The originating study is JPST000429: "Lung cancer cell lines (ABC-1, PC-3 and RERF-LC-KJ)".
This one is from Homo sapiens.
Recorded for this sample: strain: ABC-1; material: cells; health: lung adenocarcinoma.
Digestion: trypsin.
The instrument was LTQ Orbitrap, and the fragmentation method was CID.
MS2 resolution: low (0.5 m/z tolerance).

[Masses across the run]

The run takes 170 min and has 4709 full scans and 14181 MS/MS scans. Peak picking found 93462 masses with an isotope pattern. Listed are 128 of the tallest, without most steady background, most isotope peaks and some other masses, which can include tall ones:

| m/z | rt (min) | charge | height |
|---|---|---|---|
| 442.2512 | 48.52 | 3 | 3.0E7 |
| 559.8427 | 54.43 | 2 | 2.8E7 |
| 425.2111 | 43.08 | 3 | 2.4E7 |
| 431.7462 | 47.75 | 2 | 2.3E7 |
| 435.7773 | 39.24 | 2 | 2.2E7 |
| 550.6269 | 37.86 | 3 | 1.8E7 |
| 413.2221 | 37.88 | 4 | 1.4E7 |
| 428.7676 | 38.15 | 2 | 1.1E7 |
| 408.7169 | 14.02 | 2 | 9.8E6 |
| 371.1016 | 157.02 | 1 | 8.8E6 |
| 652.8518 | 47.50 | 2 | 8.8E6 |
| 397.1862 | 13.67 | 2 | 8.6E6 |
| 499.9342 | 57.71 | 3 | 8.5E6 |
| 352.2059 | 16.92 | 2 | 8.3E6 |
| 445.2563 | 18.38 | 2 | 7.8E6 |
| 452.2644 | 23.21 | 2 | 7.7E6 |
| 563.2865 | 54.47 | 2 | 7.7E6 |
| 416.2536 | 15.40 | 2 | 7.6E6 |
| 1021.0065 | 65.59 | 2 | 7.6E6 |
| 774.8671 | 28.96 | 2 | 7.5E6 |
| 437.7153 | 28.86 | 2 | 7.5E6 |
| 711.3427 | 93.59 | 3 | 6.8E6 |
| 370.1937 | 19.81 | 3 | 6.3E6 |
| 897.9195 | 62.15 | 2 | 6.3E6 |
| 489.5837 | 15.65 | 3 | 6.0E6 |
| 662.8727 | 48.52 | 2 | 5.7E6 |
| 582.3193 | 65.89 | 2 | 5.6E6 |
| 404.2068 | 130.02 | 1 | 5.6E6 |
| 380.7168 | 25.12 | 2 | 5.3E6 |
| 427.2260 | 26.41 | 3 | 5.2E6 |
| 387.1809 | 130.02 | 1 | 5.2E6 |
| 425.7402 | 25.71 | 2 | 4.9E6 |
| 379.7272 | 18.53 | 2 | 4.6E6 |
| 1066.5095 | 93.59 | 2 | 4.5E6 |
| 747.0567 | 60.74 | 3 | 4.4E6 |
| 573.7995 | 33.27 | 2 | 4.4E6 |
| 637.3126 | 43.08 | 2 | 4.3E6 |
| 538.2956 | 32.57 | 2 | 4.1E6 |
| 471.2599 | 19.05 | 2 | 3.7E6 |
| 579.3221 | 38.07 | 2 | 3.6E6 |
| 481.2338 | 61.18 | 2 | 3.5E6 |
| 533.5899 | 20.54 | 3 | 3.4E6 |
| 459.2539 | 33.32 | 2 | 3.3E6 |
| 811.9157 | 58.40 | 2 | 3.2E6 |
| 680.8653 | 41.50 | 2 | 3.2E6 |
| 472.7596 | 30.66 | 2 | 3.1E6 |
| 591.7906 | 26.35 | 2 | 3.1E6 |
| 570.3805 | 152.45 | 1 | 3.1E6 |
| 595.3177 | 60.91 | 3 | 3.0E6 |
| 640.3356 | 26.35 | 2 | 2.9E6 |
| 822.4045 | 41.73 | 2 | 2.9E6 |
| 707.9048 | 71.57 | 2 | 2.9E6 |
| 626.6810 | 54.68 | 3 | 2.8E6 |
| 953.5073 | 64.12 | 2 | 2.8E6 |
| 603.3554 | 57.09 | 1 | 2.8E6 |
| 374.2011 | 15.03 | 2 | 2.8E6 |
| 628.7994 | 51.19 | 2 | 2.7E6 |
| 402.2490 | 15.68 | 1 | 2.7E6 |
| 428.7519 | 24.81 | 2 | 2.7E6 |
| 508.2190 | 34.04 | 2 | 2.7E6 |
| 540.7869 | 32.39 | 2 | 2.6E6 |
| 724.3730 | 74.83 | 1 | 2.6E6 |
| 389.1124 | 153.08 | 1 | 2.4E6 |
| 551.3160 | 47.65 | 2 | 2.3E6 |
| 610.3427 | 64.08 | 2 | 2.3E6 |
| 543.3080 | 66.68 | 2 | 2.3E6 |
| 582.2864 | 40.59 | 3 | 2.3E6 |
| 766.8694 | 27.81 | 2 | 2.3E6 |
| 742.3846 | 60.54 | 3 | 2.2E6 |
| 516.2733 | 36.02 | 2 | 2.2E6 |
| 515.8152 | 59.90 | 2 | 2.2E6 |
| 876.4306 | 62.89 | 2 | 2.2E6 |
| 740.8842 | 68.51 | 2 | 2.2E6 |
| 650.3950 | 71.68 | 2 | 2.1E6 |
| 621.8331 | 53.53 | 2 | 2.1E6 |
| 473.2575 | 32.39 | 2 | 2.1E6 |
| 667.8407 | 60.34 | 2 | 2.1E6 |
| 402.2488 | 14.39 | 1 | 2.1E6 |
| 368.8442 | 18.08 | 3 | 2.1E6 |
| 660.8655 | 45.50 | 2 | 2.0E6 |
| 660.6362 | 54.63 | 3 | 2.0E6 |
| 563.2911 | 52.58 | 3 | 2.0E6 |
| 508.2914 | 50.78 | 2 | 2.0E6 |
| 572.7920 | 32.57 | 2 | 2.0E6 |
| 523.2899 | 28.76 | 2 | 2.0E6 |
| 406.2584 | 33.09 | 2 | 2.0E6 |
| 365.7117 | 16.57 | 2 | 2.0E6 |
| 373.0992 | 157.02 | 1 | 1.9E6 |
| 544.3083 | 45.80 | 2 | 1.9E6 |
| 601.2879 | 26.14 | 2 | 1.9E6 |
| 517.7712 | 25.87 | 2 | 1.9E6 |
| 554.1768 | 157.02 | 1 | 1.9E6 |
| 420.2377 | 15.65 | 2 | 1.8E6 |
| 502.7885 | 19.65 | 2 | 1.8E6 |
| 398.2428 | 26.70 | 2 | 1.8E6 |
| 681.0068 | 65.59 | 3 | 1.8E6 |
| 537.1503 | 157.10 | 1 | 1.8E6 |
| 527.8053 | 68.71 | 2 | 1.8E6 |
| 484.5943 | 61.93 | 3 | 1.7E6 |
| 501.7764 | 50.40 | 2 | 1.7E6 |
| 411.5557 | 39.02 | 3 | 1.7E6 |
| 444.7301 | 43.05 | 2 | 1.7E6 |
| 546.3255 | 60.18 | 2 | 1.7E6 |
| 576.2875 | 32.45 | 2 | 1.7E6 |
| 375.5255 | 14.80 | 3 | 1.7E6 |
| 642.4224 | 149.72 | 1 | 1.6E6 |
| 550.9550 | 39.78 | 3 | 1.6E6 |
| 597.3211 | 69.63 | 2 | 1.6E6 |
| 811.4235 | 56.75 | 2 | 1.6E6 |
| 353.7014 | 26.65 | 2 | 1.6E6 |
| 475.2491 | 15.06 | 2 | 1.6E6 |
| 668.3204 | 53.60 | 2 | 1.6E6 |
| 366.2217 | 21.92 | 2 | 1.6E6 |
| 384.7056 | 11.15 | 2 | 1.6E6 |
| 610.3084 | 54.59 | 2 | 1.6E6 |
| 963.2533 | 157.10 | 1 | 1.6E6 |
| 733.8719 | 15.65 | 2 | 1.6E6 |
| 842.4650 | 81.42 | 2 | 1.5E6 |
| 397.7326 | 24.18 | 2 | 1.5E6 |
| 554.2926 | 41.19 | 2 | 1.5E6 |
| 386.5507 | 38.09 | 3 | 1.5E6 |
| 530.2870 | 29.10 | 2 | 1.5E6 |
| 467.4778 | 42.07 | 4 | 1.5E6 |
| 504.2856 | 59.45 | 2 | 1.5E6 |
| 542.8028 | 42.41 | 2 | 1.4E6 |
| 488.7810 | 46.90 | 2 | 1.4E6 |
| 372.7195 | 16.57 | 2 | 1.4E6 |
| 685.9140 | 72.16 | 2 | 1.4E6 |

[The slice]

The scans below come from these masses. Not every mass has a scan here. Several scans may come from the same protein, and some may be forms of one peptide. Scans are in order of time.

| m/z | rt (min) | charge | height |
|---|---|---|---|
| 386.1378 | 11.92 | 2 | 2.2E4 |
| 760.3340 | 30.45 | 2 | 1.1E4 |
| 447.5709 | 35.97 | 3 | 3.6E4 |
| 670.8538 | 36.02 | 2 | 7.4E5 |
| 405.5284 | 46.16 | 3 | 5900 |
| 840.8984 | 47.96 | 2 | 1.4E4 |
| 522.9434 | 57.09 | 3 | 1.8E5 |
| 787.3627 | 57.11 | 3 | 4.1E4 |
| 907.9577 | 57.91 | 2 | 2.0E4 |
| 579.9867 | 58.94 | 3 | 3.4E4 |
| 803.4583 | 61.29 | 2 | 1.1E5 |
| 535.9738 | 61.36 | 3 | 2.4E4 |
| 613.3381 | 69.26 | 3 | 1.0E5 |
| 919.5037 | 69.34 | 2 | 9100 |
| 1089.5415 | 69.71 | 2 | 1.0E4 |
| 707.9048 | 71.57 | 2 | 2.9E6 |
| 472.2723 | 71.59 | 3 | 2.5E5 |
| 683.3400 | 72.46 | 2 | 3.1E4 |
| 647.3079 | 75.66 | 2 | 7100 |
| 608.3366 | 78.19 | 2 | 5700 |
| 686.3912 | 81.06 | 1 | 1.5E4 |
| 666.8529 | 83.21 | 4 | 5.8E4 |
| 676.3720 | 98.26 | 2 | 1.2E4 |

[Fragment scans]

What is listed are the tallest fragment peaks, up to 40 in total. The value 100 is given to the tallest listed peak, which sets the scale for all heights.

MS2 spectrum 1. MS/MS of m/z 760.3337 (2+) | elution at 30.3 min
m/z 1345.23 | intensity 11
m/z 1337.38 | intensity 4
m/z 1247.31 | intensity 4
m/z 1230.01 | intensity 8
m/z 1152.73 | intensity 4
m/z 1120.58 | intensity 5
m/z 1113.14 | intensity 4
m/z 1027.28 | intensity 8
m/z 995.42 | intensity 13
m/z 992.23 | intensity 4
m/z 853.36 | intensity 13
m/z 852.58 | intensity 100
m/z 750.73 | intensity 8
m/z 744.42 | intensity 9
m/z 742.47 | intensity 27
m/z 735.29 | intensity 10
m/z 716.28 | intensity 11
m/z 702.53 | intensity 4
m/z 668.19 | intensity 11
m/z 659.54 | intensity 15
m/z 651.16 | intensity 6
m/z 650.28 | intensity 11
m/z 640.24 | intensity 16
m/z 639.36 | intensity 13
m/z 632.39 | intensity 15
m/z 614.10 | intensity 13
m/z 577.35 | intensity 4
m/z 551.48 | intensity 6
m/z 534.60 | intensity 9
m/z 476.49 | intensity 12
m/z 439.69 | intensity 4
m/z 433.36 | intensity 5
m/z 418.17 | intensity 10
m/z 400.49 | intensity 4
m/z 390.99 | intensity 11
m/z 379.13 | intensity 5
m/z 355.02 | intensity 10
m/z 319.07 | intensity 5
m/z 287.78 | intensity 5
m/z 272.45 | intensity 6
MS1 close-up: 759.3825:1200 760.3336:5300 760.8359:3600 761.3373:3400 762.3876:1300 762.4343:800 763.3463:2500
Ranked matches:
  SDFGSC[+71.0371]PPEEQPR	fairly high, 90%
Marked peaks:
* 272.45 = y2
* 379.13 = a4
* 400.49 = y3
* 640.24 = a6 or y5-H2O
* 650.28 = b6-H2O
* 659.54 = y11++
* 668.19 = b6
* 852.58 = y7
* 1120.58 = b10
* 1152.73 = y10-H2O

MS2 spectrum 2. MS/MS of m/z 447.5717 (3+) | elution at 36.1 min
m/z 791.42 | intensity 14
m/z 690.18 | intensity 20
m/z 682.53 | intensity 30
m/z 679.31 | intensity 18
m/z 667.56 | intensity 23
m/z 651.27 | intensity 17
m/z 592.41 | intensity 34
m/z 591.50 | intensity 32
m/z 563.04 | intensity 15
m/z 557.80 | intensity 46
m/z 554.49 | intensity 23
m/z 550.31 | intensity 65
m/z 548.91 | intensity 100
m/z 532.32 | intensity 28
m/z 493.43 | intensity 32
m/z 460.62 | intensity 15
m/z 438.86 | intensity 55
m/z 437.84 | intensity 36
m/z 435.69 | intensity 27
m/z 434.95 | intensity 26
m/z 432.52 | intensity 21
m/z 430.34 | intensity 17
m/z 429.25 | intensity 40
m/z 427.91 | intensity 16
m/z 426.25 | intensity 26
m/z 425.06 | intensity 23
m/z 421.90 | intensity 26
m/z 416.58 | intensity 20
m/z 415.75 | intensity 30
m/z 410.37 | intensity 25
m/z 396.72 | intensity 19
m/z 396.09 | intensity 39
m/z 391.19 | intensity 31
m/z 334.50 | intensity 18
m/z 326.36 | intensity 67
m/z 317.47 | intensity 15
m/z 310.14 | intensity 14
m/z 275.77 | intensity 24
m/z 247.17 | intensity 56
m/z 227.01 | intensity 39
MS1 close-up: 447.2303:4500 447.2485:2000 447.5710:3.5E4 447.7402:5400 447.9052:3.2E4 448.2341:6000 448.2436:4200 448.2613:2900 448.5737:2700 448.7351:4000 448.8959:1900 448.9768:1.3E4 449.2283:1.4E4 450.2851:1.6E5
Ranked matches:
  IIYGGSVTGATC[+71.0371]K	fairly high, 90%
Marked peaks:
* 247.17 = y4++
* 275.77 = y5++
* 326.36 = y6++
* 396.09 = b8++
* 415.75 = b9-H2O++
* 425.06 = b9++
* 429.25 = b4-H2O
* 460.62 = b10++
* 493.43 = y4
* 532.32 = y5-H2O
* 550.31 = y5
* 557.80 = y11++
* 591.50 = b6
* 651.27 = y6
* 791.42 = b8

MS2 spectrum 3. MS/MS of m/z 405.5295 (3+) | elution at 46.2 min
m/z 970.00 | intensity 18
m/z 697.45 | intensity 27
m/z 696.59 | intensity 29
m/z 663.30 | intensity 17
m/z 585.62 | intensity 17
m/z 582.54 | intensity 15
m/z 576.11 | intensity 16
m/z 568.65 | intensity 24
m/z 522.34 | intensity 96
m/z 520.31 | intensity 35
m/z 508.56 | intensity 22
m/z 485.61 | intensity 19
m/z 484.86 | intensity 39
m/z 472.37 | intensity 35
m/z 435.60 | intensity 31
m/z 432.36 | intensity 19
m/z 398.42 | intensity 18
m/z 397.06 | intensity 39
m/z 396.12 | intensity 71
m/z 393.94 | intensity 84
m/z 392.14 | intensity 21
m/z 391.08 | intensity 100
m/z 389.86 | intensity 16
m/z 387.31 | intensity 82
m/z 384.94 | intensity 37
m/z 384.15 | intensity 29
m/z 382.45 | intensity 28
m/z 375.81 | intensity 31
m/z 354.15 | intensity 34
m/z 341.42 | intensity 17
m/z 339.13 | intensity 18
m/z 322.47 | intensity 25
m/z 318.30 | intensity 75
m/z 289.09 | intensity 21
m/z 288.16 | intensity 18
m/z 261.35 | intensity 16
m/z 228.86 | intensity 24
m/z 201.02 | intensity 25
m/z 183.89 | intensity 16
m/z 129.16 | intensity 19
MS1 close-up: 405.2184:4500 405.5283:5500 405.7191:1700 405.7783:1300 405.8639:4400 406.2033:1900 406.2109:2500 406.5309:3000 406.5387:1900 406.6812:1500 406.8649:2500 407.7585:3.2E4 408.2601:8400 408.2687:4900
Ranked matches:
  FVFGQNMSER	high, 98%
Marked peaks:
* 318.30 = y5++
* 382.45 = y6++
* 391.08 = y3
* 392.14 = y3 M+1
* 393.94 = b3
* 484.86 = y8++
* 522.34 = y4

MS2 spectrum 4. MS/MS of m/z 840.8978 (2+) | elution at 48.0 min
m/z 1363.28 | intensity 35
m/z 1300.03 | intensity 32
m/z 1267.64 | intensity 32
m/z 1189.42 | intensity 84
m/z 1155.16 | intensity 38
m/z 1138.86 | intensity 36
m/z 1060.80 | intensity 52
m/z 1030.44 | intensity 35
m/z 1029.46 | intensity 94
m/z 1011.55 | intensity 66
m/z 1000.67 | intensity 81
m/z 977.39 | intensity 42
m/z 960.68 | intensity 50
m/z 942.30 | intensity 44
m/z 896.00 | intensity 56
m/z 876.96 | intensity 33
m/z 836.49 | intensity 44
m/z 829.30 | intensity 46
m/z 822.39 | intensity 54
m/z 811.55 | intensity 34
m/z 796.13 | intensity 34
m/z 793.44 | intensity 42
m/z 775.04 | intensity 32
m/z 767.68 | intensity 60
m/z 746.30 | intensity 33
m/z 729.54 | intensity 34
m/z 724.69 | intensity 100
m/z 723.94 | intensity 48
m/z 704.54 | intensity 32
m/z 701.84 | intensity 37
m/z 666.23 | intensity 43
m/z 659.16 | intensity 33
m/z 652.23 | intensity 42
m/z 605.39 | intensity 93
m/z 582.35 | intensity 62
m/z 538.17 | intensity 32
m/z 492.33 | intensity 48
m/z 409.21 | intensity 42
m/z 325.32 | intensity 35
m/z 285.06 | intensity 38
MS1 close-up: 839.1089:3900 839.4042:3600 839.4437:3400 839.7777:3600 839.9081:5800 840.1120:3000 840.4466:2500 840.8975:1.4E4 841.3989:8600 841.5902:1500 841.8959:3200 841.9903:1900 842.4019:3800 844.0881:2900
Ranked matches:
  AYC[+71.0371]ENPDIVLC[+71.0371]GNK	fairly high, 90%
Marked peaks:
* 409.21 = b3
* 492.33 = y4
* 538.17 = b4
* 605.39 = y5
* 652.23 = b5
* 704.54 = y6
* 723.94 = y12++
* 977.39 = b8
* 1029.46 = y9
* 1030.44 = y9 M+1
* 1189.42 = b10

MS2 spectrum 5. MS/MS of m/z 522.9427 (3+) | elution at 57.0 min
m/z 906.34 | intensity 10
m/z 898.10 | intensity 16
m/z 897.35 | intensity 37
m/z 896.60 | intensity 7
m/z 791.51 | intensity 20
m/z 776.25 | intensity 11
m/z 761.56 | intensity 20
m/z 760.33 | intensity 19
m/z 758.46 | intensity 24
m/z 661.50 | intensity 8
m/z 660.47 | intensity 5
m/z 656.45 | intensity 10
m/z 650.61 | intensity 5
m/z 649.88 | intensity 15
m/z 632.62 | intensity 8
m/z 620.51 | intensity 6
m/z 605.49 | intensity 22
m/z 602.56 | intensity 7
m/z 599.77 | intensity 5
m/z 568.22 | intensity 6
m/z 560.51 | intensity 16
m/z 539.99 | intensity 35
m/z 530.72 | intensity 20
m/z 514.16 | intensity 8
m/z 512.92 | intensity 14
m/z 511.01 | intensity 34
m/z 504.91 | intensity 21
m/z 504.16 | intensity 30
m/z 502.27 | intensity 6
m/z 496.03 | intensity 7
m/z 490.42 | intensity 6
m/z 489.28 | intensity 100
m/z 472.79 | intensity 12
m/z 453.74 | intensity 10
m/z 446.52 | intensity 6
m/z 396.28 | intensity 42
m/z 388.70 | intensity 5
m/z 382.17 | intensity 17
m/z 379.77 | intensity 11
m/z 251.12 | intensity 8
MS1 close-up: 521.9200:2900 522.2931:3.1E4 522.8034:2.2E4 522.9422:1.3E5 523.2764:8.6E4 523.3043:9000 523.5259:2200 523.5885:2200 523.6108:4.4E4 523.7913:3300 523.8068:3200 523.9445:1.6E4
Ranked matches:
  IHLQLWDTAGQER	high, 99%
Marked peaks:
* 251.12 = b2
* 379.77 = y7-H2O++
* 388.70 = y7++
* 396.28 = b6++
* 453.74 = b7++
* 472.79 = y8-H2O++
* 489.28 = y4
* 490.42 = y4 M+1
* 504.16 = b8++
* 539.99 = b9++
* 560.51 = y5
* 568.22 = b10++
* 602.56 = y10++
* 605.49 = b5
* 632.62 = b11++
* 649.88 = y11-H2O++
* 661.50 = y6
* 776.25 = y7
* 791.51 = b6
* 906.34 = b7

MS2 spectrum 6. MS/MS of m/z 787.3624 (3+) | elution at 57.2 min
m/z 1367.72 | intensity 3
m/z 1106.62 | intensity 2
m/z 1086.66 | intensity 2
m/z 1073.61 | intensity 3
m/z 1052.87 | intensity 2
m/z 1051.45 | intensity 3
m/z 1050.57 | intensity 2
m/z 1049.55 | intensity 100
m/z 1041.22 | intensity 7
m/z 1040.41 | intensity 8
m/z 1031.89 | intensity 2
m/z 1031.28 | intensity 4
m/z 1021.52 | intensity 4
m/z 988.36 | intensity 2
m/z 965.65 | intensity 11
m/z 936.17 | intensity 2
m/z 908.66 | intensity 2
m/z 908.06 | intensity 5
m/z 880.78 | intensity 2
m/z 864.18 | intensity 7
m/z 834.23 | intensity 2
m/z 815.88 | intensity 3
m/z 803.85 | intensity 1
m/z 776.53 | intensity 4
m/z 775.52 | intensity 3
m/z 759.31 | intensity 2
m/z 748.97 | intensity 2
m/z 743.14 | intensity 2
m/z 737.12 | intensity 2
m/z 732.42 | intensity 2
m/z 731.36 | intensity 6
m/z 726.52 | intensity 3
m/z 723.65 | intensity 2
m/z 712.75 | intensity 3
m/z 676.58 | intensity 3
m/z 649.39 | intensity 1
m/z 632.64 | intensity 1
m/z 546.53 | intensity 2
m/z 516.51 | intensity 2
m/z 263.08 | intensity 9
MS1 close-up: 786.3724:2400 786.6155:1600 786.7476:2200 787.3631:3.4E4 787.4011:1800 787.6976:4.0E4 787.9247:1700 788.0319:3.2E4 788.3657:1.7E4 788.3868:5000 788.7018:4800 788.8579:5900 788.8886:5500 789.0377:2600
Ranked matches:
  EN[Deamidated]GSDNLPSSAGSGDKPLSDPAPF	medium, 70%
  ENGSDN[Deamidated]LPSSAGSGDKPLSDPAPF	very low, 15%
The peaks do not settle the modification site.
Marked peaks, taking the likeliest candidate:
* 263.08 = y2
* 546.53 = y5
* 723.65 = y15++
* 731.36 = b7
* 732.42 = b7 M+1
* 815.88 = y17++
* 908.06 = b19++
* 965.65 = b20++
* 1049.55 = b22++
* 1073.61 = b11
* 1086.66 = y10

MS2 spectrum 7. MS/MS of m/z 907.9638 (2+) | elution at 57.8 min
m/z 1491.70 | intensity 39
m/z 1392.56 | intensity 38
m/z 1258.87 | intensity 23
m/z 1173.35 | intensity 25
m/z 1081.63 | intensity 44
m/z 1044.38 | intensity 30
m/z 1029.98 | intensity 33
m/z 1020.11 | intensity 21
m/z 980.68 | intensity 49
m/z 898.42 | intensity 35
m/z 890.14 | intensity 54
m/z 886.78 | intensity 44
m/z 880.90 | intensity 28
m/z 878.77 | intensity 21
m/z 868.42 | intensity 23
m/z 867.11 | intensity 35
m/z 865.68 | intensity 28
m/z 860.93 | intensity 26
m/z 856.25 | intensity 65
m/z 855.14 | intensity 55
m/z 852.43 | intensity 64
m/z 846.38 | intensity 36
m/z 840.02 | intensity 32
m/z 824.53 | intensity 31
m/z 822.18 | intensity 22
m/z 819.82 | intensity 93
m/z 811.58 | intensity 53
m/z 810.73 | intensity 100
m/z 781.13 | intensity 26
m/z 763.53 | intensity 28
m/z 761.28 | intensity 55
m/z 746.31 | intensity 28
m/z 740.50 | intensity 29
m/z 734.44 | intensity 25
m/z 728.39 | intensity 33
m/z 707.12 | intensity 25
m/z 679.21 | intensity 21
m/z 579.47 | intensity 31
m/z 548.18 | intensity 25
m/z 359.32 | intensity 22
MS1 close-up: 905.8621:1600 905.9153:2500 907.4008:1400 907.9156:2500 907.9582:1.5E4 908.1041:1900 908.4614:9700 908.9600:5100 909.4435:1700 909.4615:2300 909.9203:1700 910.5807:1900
Ranked matches:
  GIHSAIDASQTPDVVFAS	fairly high, 85%
Marked peaks:
* 579.47 = b6
* 734.44 = y7
* 852.43 = b9
* 980.68 = b10
* 1081.63 = b11
* 1392.56 = b14
* 1491.70 = b15

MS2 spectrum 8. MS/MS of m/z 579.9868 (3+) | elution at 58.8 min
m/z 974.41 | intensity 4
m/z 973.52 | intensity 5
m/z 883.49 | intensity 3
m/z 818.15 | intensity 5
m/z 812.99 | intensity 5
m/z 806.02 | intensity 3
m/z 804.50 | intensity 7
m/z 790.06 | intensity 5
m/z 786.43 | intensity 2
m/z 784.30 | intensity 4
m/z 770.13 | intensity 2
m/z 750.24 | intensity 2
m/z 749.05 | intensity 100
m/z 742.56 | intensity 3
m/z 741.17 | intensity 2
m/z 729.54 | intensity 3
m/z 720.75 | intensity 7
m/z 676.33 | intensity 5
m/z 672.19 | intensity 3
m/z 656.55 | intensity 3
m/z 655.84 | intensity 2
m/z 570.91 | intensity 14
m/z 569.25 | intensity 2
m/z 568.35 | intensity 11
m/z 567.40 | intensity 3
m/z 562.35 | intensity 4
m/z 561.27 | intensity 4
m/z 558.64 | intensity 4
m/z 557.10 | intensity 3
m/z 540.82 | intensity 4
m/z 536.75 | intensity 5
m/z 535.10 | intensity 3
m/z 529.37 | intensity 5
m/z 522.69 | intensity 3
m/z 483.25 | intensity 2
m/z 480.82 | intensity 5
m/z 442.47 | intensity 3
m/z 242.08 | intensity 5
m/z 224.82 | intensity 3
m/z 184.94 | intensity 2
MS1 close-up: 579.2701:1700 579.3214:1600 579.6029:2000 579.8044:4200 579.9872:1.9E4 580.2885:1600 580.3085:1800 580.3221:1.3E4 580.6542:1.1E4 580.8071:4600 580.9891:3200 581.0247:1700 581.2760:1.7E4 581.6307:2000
Ranked matches:
  LQGEGLSVAGIVC[+71.0371]HVGK	fairly high, 90%
Marked peaks:
* 242.08 = b2
* 442.47 = y8++
* 570.91 = y11++
* 655.84 = y13++
* 749.05 = y15++
* 784.30 = b8
* 812.99 = y16++
* 883.49 = y8

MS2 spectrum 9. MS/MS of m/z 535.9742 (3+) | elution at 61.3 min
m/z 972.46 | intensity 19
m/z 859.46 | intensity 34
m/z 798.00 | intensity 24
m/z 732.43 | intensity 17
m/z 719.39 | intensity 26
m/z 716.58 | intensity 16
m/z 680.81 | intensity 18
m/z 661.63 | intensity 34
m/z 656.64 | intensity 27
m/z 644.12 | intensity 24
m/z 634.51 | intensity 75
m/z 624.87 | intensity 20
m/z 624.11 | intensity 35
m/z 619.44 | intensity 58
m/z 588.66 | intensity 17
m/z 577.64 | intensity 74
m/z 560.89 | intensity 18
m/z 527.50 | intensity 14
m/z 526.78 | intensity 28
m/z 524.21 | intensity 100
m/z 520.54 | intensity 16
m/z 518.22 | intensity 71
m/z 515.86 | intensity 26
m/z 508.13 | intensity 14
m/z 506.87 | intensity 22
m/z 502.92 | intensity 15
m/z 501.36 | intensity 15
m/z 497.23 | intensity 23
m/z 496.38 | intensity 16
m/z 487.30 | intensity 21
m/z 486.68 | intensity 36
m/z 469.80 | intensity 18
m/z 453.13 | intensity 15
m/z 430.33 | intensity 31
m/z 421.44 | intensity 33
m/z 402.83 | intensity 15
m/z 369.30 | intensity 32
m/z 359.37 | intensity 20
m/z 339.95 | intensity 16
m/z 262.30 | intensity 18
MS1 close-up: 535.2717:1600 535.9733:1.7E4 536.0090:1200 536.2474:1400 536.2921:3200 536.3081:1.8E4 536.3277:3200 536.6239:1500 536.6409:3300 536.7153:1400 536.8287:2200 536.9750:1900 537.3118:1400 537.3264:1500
Ranked matches:
  VAVVTGSTSGIGFAIAR	high, 99%
Marked peaks:
* 359.37 = y3
* 369.30 = b4
* 402.83 = y8++
* 421.44 = b10-H2O++
* 430.33 = y4
* 486.68 = b11++
* 497.23 = y10++
* 527.50 = b6
* 577.64 = y5
* 619.44 = y13++
* 624.11 = b14++
* 634.51 = y6
* 680.81 = b15++
* 716.58 = b16++
* 859.46 = b10
* 972.46 = b11

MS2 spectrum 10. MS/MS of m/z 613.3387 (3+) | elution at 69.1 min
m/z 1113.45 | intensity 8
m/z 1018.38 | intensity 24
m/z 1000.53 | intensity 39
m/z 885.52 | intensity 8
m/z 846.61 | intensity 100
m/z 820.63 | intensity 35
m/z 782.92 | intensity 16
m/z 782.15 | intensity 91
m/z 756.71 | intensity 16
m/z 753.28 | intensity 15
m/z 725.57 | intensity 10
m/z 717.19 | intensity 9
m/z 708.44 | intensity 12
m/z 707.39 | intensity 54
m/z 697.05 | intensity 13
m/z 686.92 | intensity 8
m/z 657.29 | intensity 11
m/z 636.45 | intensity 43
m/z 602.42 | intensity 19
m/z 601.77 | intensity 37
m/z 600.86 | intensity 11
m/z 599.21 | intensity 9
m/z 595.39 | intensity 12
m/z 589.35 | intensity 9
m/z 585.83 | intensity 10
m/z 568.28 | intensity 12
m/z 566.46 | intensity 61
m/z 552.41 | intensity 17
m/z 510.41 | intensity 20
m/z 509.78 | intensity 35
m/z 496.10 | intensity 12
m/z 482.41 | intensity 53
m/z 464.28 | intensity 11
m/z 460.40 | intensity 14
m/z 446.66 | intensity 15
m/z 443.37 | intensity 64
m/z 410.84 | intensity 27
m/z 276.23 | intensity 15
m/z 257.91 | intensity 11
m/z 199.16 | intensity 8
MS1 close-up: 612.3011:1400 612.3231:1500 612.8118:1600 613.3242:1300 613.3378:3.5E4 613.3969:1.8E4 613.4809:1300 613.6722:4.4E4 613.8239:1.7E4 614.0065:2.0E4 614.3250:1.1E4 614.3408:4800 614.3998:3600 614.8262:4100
Ranked matches:
  ESGSELSKTVATFILQK	high, 98%
Marked peaks:
* 199.16 = b2-H2O
* 410.84 = y7++
* 460.40 = b9++ or y8++
* 509.78 = b10++
* 782.15 = b15++
* 820.63 = y7
* 846.61 = b16++
* 1000.53 = b10-H2O
* 1018.38 = b10

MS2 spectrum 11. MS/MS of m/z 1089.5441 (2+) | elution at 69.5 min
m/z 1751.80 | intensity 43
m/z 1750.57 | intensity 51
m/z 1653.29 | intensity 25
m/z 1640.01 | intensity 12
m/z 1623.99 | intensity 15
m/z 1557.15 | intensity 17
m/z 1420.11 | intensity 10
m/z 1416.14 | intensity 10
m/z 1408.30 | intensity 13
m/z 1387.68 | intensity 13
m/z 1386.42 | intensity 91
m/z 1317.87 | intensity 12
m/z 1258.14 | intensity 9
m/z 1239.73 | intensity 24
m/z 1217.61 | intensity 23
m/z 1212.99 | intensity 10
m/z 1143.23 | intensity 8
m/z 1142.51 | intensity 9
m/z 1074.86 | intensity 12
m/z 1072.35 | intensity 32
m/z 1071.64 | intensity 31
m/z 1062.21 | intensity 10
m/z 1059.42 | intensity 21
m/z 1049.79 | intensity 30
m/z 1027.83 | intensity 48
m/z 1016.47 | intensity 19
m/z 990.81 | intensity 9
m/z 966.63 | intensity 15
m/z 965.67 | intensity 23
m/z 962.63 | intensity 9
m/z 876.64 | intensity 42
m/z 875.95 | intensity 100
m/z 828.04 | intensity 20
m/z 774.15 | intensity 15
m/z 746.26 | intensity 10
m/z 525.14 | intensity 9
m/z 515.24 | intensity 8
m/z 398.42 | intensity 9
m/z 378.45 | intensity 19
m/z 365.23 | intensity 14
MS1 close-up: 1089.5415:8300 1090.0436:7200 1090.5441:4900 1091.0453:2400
Ranked matches:
  PGGSEPPAVFTGDTLFVAGC[+71.0371]GK	fairly high, 85%
Marked peaks:
* 378.45 = y3
* 525.14 = b6
* 875.95 = y17++
* 1239.73 = y12
* 1386.42 = y13

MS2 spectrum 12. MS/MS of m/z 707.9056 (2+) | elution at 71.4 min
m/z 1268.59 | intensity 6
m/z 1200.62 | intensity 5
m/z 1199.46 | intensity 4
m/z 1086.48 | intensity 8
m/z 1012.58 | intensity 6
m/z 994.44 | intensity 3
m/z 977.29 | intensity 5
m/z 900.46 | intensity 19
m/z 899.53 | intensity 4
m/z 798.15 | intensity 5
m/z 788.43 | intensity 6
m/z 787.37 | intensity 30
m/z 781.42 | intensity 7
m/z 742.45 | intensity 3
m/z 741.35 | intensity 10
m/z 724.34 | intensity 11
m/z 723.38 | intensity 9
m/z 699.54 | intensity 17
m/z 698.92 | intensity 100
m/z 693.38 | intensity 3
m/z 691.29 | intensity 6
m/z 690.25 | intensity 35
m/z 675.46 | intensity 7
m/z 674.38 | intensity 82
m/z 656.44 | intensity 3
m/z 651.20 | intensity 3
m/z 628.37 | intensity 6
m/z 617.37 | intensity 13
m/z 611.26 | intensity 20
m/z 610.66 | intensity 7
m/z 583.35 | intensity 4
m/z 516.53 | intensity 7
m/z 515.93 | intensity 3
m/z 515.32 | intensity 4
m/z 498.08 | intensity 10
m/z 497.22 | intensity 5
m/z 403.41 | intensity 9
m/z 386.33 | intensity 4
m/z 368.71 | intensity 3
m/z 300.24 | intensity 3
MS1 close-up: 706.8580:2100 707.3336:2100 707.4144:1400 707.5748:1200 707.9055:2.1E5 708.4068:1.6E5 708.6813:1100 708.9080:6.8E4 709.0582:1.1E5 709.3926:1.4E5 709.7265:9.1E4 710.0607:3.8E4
Ranked matches:
  QSLGELIGTLNAAK	high, 99%
Marked peaks:
* 403.41 = y4
* 497.22 = b5-H2O
* 498.08 = b5-NH3
* 516.53 = y5
* 611.26 = b6-NH3
* 617.37 = y6
* 628.37 = b6
* 656.44 = y7-H2O
* 674.38 = y7
* 675.46 = y7 M+1
* 698.92 = precursor-H2O++
* 723.38 = b7-H2O
* 724.34 = b7-NH3
* 741.35 = b7
* 742.45 = b7 M+1
* 781.42 = b8-NH3
* 787.37 = y8
* 788.43 = y8 M+1
* 899.53 = b9
* 900.46 = y9
* 994.44 = b10-H2O
* 1086.48 = y11

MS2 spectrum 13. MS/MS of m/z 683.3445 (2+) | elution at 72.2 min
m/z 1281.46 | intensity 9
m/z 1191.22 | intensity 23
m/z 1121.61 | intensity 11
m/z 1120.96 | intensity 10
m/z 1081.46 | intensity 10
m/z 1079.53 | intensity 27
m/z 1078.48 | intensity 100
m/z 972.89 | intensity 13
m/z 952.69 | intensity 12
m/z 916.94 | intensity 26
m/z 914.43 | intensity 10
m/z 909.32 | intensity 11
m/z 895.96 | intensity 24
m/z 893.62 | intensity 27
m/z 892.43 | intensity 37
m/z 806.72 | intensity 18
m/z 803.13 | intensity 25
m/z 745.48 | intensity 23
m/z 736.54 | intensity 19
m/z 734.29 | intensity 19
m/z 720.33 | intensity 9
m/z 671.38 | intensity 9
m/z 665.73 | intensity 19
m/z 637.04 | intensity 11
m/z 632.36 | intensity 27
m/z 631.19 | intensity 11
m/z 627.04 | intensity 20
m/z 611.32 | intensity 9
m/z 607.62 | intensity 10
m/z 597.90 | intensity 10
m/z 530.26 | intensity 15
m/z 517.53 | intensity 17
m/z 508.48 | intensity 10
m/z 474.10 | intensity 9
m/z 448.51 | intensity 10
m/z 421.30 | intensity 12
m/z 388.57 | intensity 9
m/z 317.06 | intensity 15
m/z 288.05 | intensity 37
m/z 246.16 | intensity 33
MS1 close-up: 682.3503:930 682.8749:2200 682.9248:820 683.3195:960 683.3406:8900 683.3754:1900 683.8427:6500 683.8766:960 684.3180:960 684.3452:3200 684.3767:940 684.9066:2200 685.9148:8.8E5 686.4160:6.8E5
Ranked matches:
  LC[+71.0371]WFLDEAAAR	fairly high, 90%
Marked peaks:
* 246.16 = y2
* 288.05 = b2
* 317.06 = y3
* 474.10 = b3
* 627.04 = y10++
* 632.36 = y6
* 734.29 = b5
* 745.48 = y7
* 892.43 = y8
* 893.62 = y8 M+1
* 1078.48 = y9
* 1079.53 = y9 M+1

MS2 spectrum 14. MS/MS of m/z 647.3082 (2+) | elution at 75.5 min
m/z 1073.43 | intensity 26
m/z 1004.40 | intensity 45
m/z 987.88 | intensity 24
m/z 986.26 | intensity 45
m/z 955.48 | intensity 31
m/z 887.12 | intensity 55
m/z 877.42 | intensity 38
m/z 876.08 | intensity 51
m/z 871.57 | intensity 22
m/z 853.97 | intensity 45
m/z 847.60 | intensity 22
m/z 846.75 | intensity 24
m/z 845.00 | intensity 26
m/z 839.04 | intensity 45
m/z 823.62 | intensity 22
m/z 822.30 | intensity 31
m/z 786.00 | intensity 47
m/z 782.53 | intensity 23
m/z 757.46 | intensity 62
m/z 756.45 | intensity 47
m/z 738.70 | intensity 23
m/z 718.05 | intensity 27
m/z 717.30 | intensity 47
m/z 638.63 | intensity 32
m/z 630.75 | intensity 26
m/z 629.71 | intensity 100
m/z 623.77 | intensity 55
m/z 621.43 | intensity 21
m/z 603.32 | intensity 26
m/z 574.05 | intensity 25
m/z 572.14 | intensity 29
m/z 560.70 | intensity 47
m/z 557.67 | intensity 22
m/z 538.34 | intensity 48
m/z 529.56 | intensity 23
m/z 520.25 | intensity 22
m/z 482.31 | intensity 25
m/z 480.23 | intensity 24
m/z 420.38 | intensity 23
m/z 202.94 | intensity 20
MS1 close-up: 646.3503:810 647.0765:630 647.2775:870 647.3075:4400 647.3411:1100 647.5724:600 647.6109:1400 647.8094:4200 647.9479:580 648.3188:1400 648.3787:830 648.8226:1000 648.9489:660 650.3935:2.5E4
Ranked matches:
  GYSFSLTTFSPS	high, 99%
Marked peaks:
* 202.94 = y2 or b2-H2O
* 520.25 = y5-H2O
* 538.34 = y5
* 638.63 = precursor-H2O++
* 756.45 = b7
* 986.26 = y9
* 1004.40 = b9
* 1073.43 = y10 or b10-H2O

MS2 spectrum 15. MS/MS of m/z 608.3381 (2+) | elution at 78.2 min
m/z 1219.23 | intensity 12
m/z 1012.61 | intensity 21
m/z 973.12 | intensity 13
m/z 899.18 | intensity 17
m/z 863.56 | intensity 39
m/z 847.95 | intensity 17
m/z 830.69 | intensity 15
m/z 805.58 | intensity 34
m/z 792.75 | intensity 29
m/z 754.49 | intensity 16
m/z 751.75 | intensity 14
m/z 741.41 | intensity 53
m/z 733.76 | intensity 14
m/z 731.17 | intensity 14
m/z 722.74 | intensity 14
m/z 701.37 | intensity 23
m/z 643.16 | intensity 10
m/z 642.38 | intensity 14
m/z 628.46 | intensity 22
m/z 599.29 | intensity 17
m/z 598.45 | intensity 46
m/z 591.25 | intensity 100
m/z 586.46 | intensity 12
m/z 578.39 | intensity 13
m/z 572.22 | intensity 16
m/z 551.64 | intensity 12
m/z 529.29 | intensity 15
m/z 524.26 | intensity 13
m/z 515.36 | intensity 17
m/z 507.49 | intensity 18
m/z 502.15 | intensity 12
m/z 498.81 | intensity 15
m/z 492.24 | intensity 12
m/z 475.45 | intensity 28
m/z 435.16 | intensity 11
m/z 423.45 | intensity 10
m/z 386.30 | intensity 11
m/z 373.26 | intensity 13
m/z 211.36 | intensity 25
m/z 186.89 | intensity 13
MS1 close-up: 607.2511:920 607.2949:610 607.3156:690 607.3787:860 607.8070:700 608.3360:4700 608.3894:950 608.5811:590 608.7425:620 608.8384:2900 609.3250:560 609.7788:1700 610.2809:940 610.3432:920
Against scan 12, the neutral mass is about 199.13 Da lighter. The peaks in common include that scan's b6 and b7. Shifted by that mass: that scan's y7 to 475.45 (y5 here), y9 to 701.37 (y7 here).
Ranked matches:
  QSLGELIGTLNA	high, 98%
Marked peaks:
* 386.30 = b4
* 475.45 = y5
* 515.36 = b5
* 628.46 = b6
* 701.37 = y7
* 741.41 = b7
* 830.69 = y8
* 1012.61 = b10

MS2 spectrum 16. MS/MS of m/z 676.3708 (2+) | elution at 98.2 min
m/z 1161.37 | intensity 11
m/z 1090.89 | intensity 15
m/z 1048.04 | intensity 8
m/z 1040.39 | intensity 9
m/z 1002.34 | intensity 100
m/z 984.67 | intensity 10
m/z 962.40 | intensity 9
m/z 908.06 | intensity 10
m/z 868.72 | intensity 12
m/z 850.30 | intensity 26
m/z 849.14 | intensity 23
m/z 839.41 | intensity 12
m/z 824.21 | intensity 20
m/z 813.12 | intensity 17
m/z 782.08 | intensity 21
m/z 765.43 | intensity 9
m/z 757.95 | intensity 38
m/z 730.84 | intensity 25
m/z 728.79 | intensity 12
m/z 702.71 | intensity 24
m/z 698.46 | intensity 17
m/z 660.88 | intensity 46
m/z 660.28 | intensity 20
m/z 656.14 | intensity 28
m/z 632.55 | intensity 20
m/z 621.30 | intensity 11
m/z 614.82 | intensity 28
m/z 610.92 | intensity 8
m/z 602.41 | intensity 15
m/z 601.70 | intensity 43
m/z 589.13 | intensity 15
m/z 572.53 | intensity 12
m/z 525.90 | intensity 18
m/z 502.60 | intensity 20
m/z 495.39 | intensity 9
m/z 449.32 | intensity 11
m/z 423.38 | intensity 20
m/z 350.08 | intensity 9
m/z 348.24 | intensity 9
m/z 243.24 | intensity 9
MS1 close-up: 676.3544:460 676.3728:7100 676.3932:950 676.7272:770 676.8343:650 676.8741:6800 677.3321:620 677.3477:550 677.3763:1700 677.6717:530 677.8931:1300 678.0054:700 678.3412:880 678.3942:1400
Ranked matches:
  FALGLSGGSLVSML	low, 40%
Marked peaks:
* 350.08 = y3
* 449.32 = y4
* 589.13 = b6
* 850.30 = y9
* 1002.34 = b11

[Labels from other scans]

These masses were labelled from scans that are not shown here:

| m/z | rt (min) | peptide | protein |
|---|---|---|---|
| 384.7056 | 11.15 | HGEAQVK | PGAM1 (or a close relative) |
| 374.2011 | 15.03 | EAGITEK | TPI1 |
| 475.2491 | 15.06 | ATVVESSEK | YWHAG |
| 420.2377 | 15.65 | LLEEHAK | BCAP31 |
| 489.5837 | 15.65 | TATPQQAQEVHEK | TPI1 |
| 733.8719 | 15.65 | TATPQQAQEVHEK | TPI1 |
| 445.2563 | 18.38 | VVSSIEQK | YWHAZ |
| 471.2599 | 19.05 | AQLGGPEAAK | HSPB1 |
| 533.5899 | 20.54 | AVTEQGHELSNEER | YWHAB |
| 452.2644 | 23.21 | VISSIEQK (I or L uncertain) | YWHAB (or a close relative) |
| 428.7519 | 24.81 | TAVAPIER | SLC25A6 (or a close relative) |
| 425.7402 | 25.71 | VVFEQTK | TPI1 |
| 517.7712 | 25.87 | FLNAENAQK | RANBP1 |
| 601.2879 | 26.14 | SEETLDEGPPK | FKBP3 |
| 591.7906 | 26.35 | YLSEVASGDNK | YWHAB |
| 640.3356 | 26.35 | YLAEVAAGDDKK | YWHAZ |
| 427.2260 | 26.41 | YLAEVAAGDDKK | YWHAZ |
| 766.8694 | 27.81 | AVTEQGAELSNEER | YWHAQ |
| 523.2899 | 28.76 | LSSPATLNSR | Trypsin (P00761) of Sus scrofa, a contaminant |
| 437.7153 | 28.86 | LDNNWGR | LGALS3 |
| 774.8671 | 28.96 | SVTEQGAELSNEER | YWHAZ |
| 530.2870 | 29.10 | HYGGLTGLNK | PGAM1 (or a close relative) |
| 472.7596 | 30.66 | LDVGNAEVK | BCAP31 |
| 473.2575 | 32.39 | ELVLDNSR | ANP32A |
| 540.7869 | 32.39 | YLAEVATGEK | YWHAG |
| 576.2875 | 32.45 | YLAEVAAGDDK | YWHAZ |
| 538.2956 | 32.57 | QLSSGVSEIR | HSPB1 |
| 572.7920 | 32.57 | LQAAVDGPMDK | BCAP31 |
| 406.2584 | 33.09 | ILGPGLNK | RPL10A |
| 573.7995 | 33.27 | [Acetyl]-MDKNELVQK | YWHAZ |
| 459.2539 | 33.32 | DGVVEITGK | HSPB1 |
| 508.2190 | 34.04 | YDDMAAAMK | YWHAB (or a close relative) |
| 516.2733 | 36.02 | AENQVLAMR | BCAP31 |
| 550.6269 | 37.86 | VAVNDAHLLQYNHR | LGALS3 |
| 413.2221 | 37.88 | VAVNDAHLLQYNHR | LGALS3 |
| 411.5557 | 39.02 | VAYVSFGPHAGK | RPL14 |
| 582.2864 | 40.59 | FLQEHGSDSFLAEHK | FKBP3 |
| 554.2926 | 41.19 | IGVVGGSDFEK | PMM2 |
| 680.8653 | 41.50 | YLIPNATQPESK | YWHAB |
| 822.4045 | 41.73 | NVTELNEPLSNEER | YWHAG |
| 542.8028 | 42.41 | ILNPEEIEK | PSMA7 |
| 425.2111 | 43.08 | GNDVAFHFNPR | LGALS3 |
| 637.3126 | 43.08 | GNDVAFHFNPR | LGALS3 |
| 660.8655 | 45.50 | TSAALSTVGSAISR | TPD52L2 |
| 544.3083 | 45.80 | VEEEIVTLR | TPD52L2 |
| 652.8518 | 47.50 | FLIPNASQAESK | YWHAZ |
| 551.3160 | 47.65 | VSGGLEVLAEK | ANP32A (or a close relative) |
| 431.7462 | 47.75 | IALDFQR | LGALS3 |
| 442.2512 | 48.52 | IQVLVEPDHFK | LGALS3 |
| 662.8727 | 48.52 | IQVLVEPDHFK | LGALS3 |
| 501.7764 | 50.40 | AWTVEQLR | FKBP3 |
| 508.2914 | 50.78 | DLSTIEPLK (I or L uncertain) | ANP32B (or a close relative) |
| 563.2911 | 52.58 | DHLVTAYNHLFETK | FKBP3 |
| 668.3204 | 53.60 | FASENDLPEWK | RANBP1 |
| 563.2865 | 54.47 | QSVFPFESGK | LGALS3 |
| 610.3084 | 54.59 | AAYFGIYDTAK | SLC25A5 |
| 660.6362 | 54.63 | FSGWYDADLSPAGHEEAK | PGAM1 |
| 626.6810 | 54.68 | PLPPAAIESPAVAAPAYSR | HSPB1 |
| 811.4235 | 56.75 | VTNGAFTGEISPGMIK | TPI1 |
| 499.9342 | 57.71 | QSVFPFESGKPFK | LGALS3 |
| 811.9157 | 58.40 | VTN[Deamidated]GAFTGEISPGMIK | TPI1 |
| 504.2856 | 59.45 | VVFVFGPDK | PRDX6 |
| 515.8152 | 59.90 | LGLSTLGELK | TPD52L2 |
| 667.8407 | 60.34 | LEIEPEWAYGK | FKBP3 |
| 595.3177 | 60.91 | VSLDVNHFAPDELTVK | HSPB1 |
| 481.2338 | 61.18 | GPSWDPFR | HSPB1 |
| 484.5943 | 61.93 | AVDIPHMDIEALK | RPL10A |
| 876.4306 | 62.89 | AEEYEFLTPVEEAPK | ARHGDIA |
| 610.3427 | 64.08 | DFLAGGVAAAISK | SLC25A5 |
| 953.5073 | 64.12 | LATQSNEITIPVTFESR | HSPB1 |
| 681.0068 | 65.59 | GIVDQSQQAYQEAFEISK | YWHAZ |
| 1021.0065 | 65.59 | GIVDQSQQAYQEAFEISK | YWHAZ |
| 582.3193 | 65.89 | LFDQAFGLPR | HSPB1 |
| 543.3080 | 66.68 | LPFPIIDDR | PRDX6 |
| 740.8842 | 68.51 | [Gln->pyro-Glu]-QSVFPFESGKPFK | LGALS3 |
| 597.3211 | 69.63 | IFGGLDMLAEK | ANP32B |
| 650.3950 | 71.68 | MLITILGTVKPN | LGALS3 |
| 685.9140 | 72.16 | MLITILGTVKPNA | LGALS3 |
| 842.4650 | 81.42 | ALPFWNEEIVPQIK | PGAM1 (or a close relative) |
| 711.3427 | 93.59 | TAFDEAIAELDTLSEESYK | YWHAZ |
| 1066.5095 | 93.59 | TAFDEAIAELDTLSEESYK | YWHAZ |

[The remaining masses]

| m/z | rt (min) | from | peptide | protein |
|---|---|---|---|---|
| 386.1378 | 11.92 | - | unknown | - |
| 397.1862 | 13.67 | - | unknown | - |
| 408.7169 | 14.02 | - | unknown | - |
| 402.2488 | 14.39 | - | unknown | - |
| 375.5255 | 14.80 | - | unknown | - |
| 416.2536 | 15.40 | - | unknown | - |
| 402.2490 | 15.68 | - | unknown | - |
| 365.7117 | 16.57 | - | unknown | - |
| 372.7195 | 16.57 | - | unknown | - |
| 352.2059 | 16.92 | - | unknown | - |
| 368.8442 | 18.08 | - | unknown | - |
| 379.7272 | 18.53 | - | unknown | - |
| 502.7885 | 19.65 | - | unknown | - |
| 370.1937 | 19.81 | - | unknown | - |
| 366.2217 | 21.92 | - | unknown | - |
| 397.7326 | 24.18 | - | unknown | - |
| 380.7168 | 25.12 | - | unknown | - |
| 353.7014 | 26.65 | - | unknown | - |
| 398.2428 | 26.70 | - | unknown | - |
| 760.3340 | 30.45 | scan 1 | SDFGSC[+71.0371]PPEEQPR | OVCA2 |
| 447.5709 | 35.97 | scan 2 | IIYGGSVTGATC[+71.0371]K | TPI1 |
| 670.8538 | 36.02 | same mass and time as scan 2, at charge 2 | IIYGGSVTGATC[+71.0371]K | TPI1 |
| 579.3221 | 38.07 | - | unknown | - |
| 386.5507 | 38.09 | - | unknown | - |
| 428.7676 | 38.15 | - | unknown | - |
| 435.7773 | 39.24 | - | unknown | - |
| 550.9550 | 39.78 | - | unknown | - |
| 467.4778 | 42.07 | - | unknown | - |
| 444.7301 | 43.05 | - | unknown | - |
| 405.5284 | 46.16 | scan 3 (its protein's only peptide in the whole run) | FVFGQNMSER | RANBP3 (rests on one peptide) |
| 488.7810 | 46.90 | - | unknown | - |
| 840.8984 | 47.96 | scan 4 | AYC[+71.0371]ENPDIVLC[+71.0371]GNK | RAB27A |
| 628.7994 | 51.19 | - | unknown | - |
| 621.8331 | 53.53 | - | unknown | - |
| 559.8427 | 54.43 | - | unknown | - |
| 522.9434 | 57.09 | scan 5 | IHLQLWDTAGQER | RAB27A |
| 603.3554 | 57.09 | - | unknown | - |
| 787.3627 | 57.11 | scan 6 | EN[Deamidated]GSDNLPSSAGSGDKPLSDPAPF (site uncertain) | TPD52L2 |
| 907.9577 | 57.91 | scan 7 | GIHSAIDASQTPDVVFAS | AK2 |
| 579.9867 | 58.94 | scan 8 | LQGEGLSVAGIVC[+71.0371]HVGK | DHRS2 |
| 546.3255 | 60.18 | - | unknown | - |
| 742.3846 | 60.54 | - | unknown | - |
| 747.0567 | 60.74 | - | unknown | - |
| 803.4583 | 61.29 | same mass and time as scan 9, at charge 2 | VAVVTGSTSGIGFAIAR | DHRS2 |
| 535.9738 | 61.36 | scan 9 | VAVVTGSTSGIGFAIAR | DHRS2 |
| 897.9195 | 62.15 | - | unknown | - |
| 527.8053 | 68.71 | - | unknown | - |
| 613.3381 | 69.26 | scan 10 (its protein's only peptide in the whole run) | ESGSELSKTVATFILQK | CNOT9 (rests on one peptide) |
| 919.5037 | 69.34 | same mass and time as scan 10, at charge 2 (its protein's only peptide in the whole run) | ESGSELSKTVATFILQK | CNOT9 (rests on one peptide) |
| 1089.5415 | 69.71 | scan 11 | PGGSEPPAVFTGDTLFVAGC[+71.0371]GK | HAGH |
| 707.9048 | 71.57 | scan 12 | QSLGELIGTLNAAK | TPI1 |
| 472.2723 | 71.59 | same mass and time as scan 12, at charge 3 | QSLGELIGTLNAAK | TPI1 |
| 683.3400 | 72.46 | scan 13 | LC[+71.0371]WFLDEAAAR | PGLS |
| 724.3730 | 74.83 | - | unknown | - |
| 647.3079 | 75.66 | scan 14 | GYSFSLTTFSPS | PSMA2 |
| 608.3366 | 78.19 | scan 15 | QSLGELIGTLNA | TPI1 |
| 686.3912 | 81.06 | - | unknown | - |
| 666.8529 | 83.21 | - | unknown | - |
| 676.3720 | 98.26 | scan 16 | FALGLSGGSLVSML (only a guess) | PGLS, if the peptide is right |
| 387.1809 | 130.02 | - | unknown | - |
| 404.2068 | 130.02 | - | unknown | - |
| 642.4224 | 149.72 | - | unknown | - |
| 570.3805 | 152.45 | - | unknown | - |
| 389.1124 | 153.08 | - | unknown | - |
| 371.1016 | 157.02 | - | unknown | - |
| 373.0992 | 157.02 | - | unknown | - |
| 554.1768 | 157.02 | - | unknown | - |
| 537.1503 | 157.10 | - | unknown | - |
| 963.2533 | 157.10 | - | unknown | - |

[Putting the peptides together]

- Scans 2, 12 and 15: 3 peptides of Triosephosphate isomerase (TPI1, P60174). These scans cover residues 20-33 and 207-219 of its 249 residues.
- Scans 4 and 5: 2 peptides of Ras-related protein Rab-27A (RAB27A, P51159). These scans cover residues 68-80 and 121-134 of its 221 residues.
- Scans 8 and 9: 2 peptides of Dehydrogenase/reductase SDR family member 2, mitochondrial (DHRS2, Q13268). These scans cover residues 38-54 and 80-96 of its 280 residues.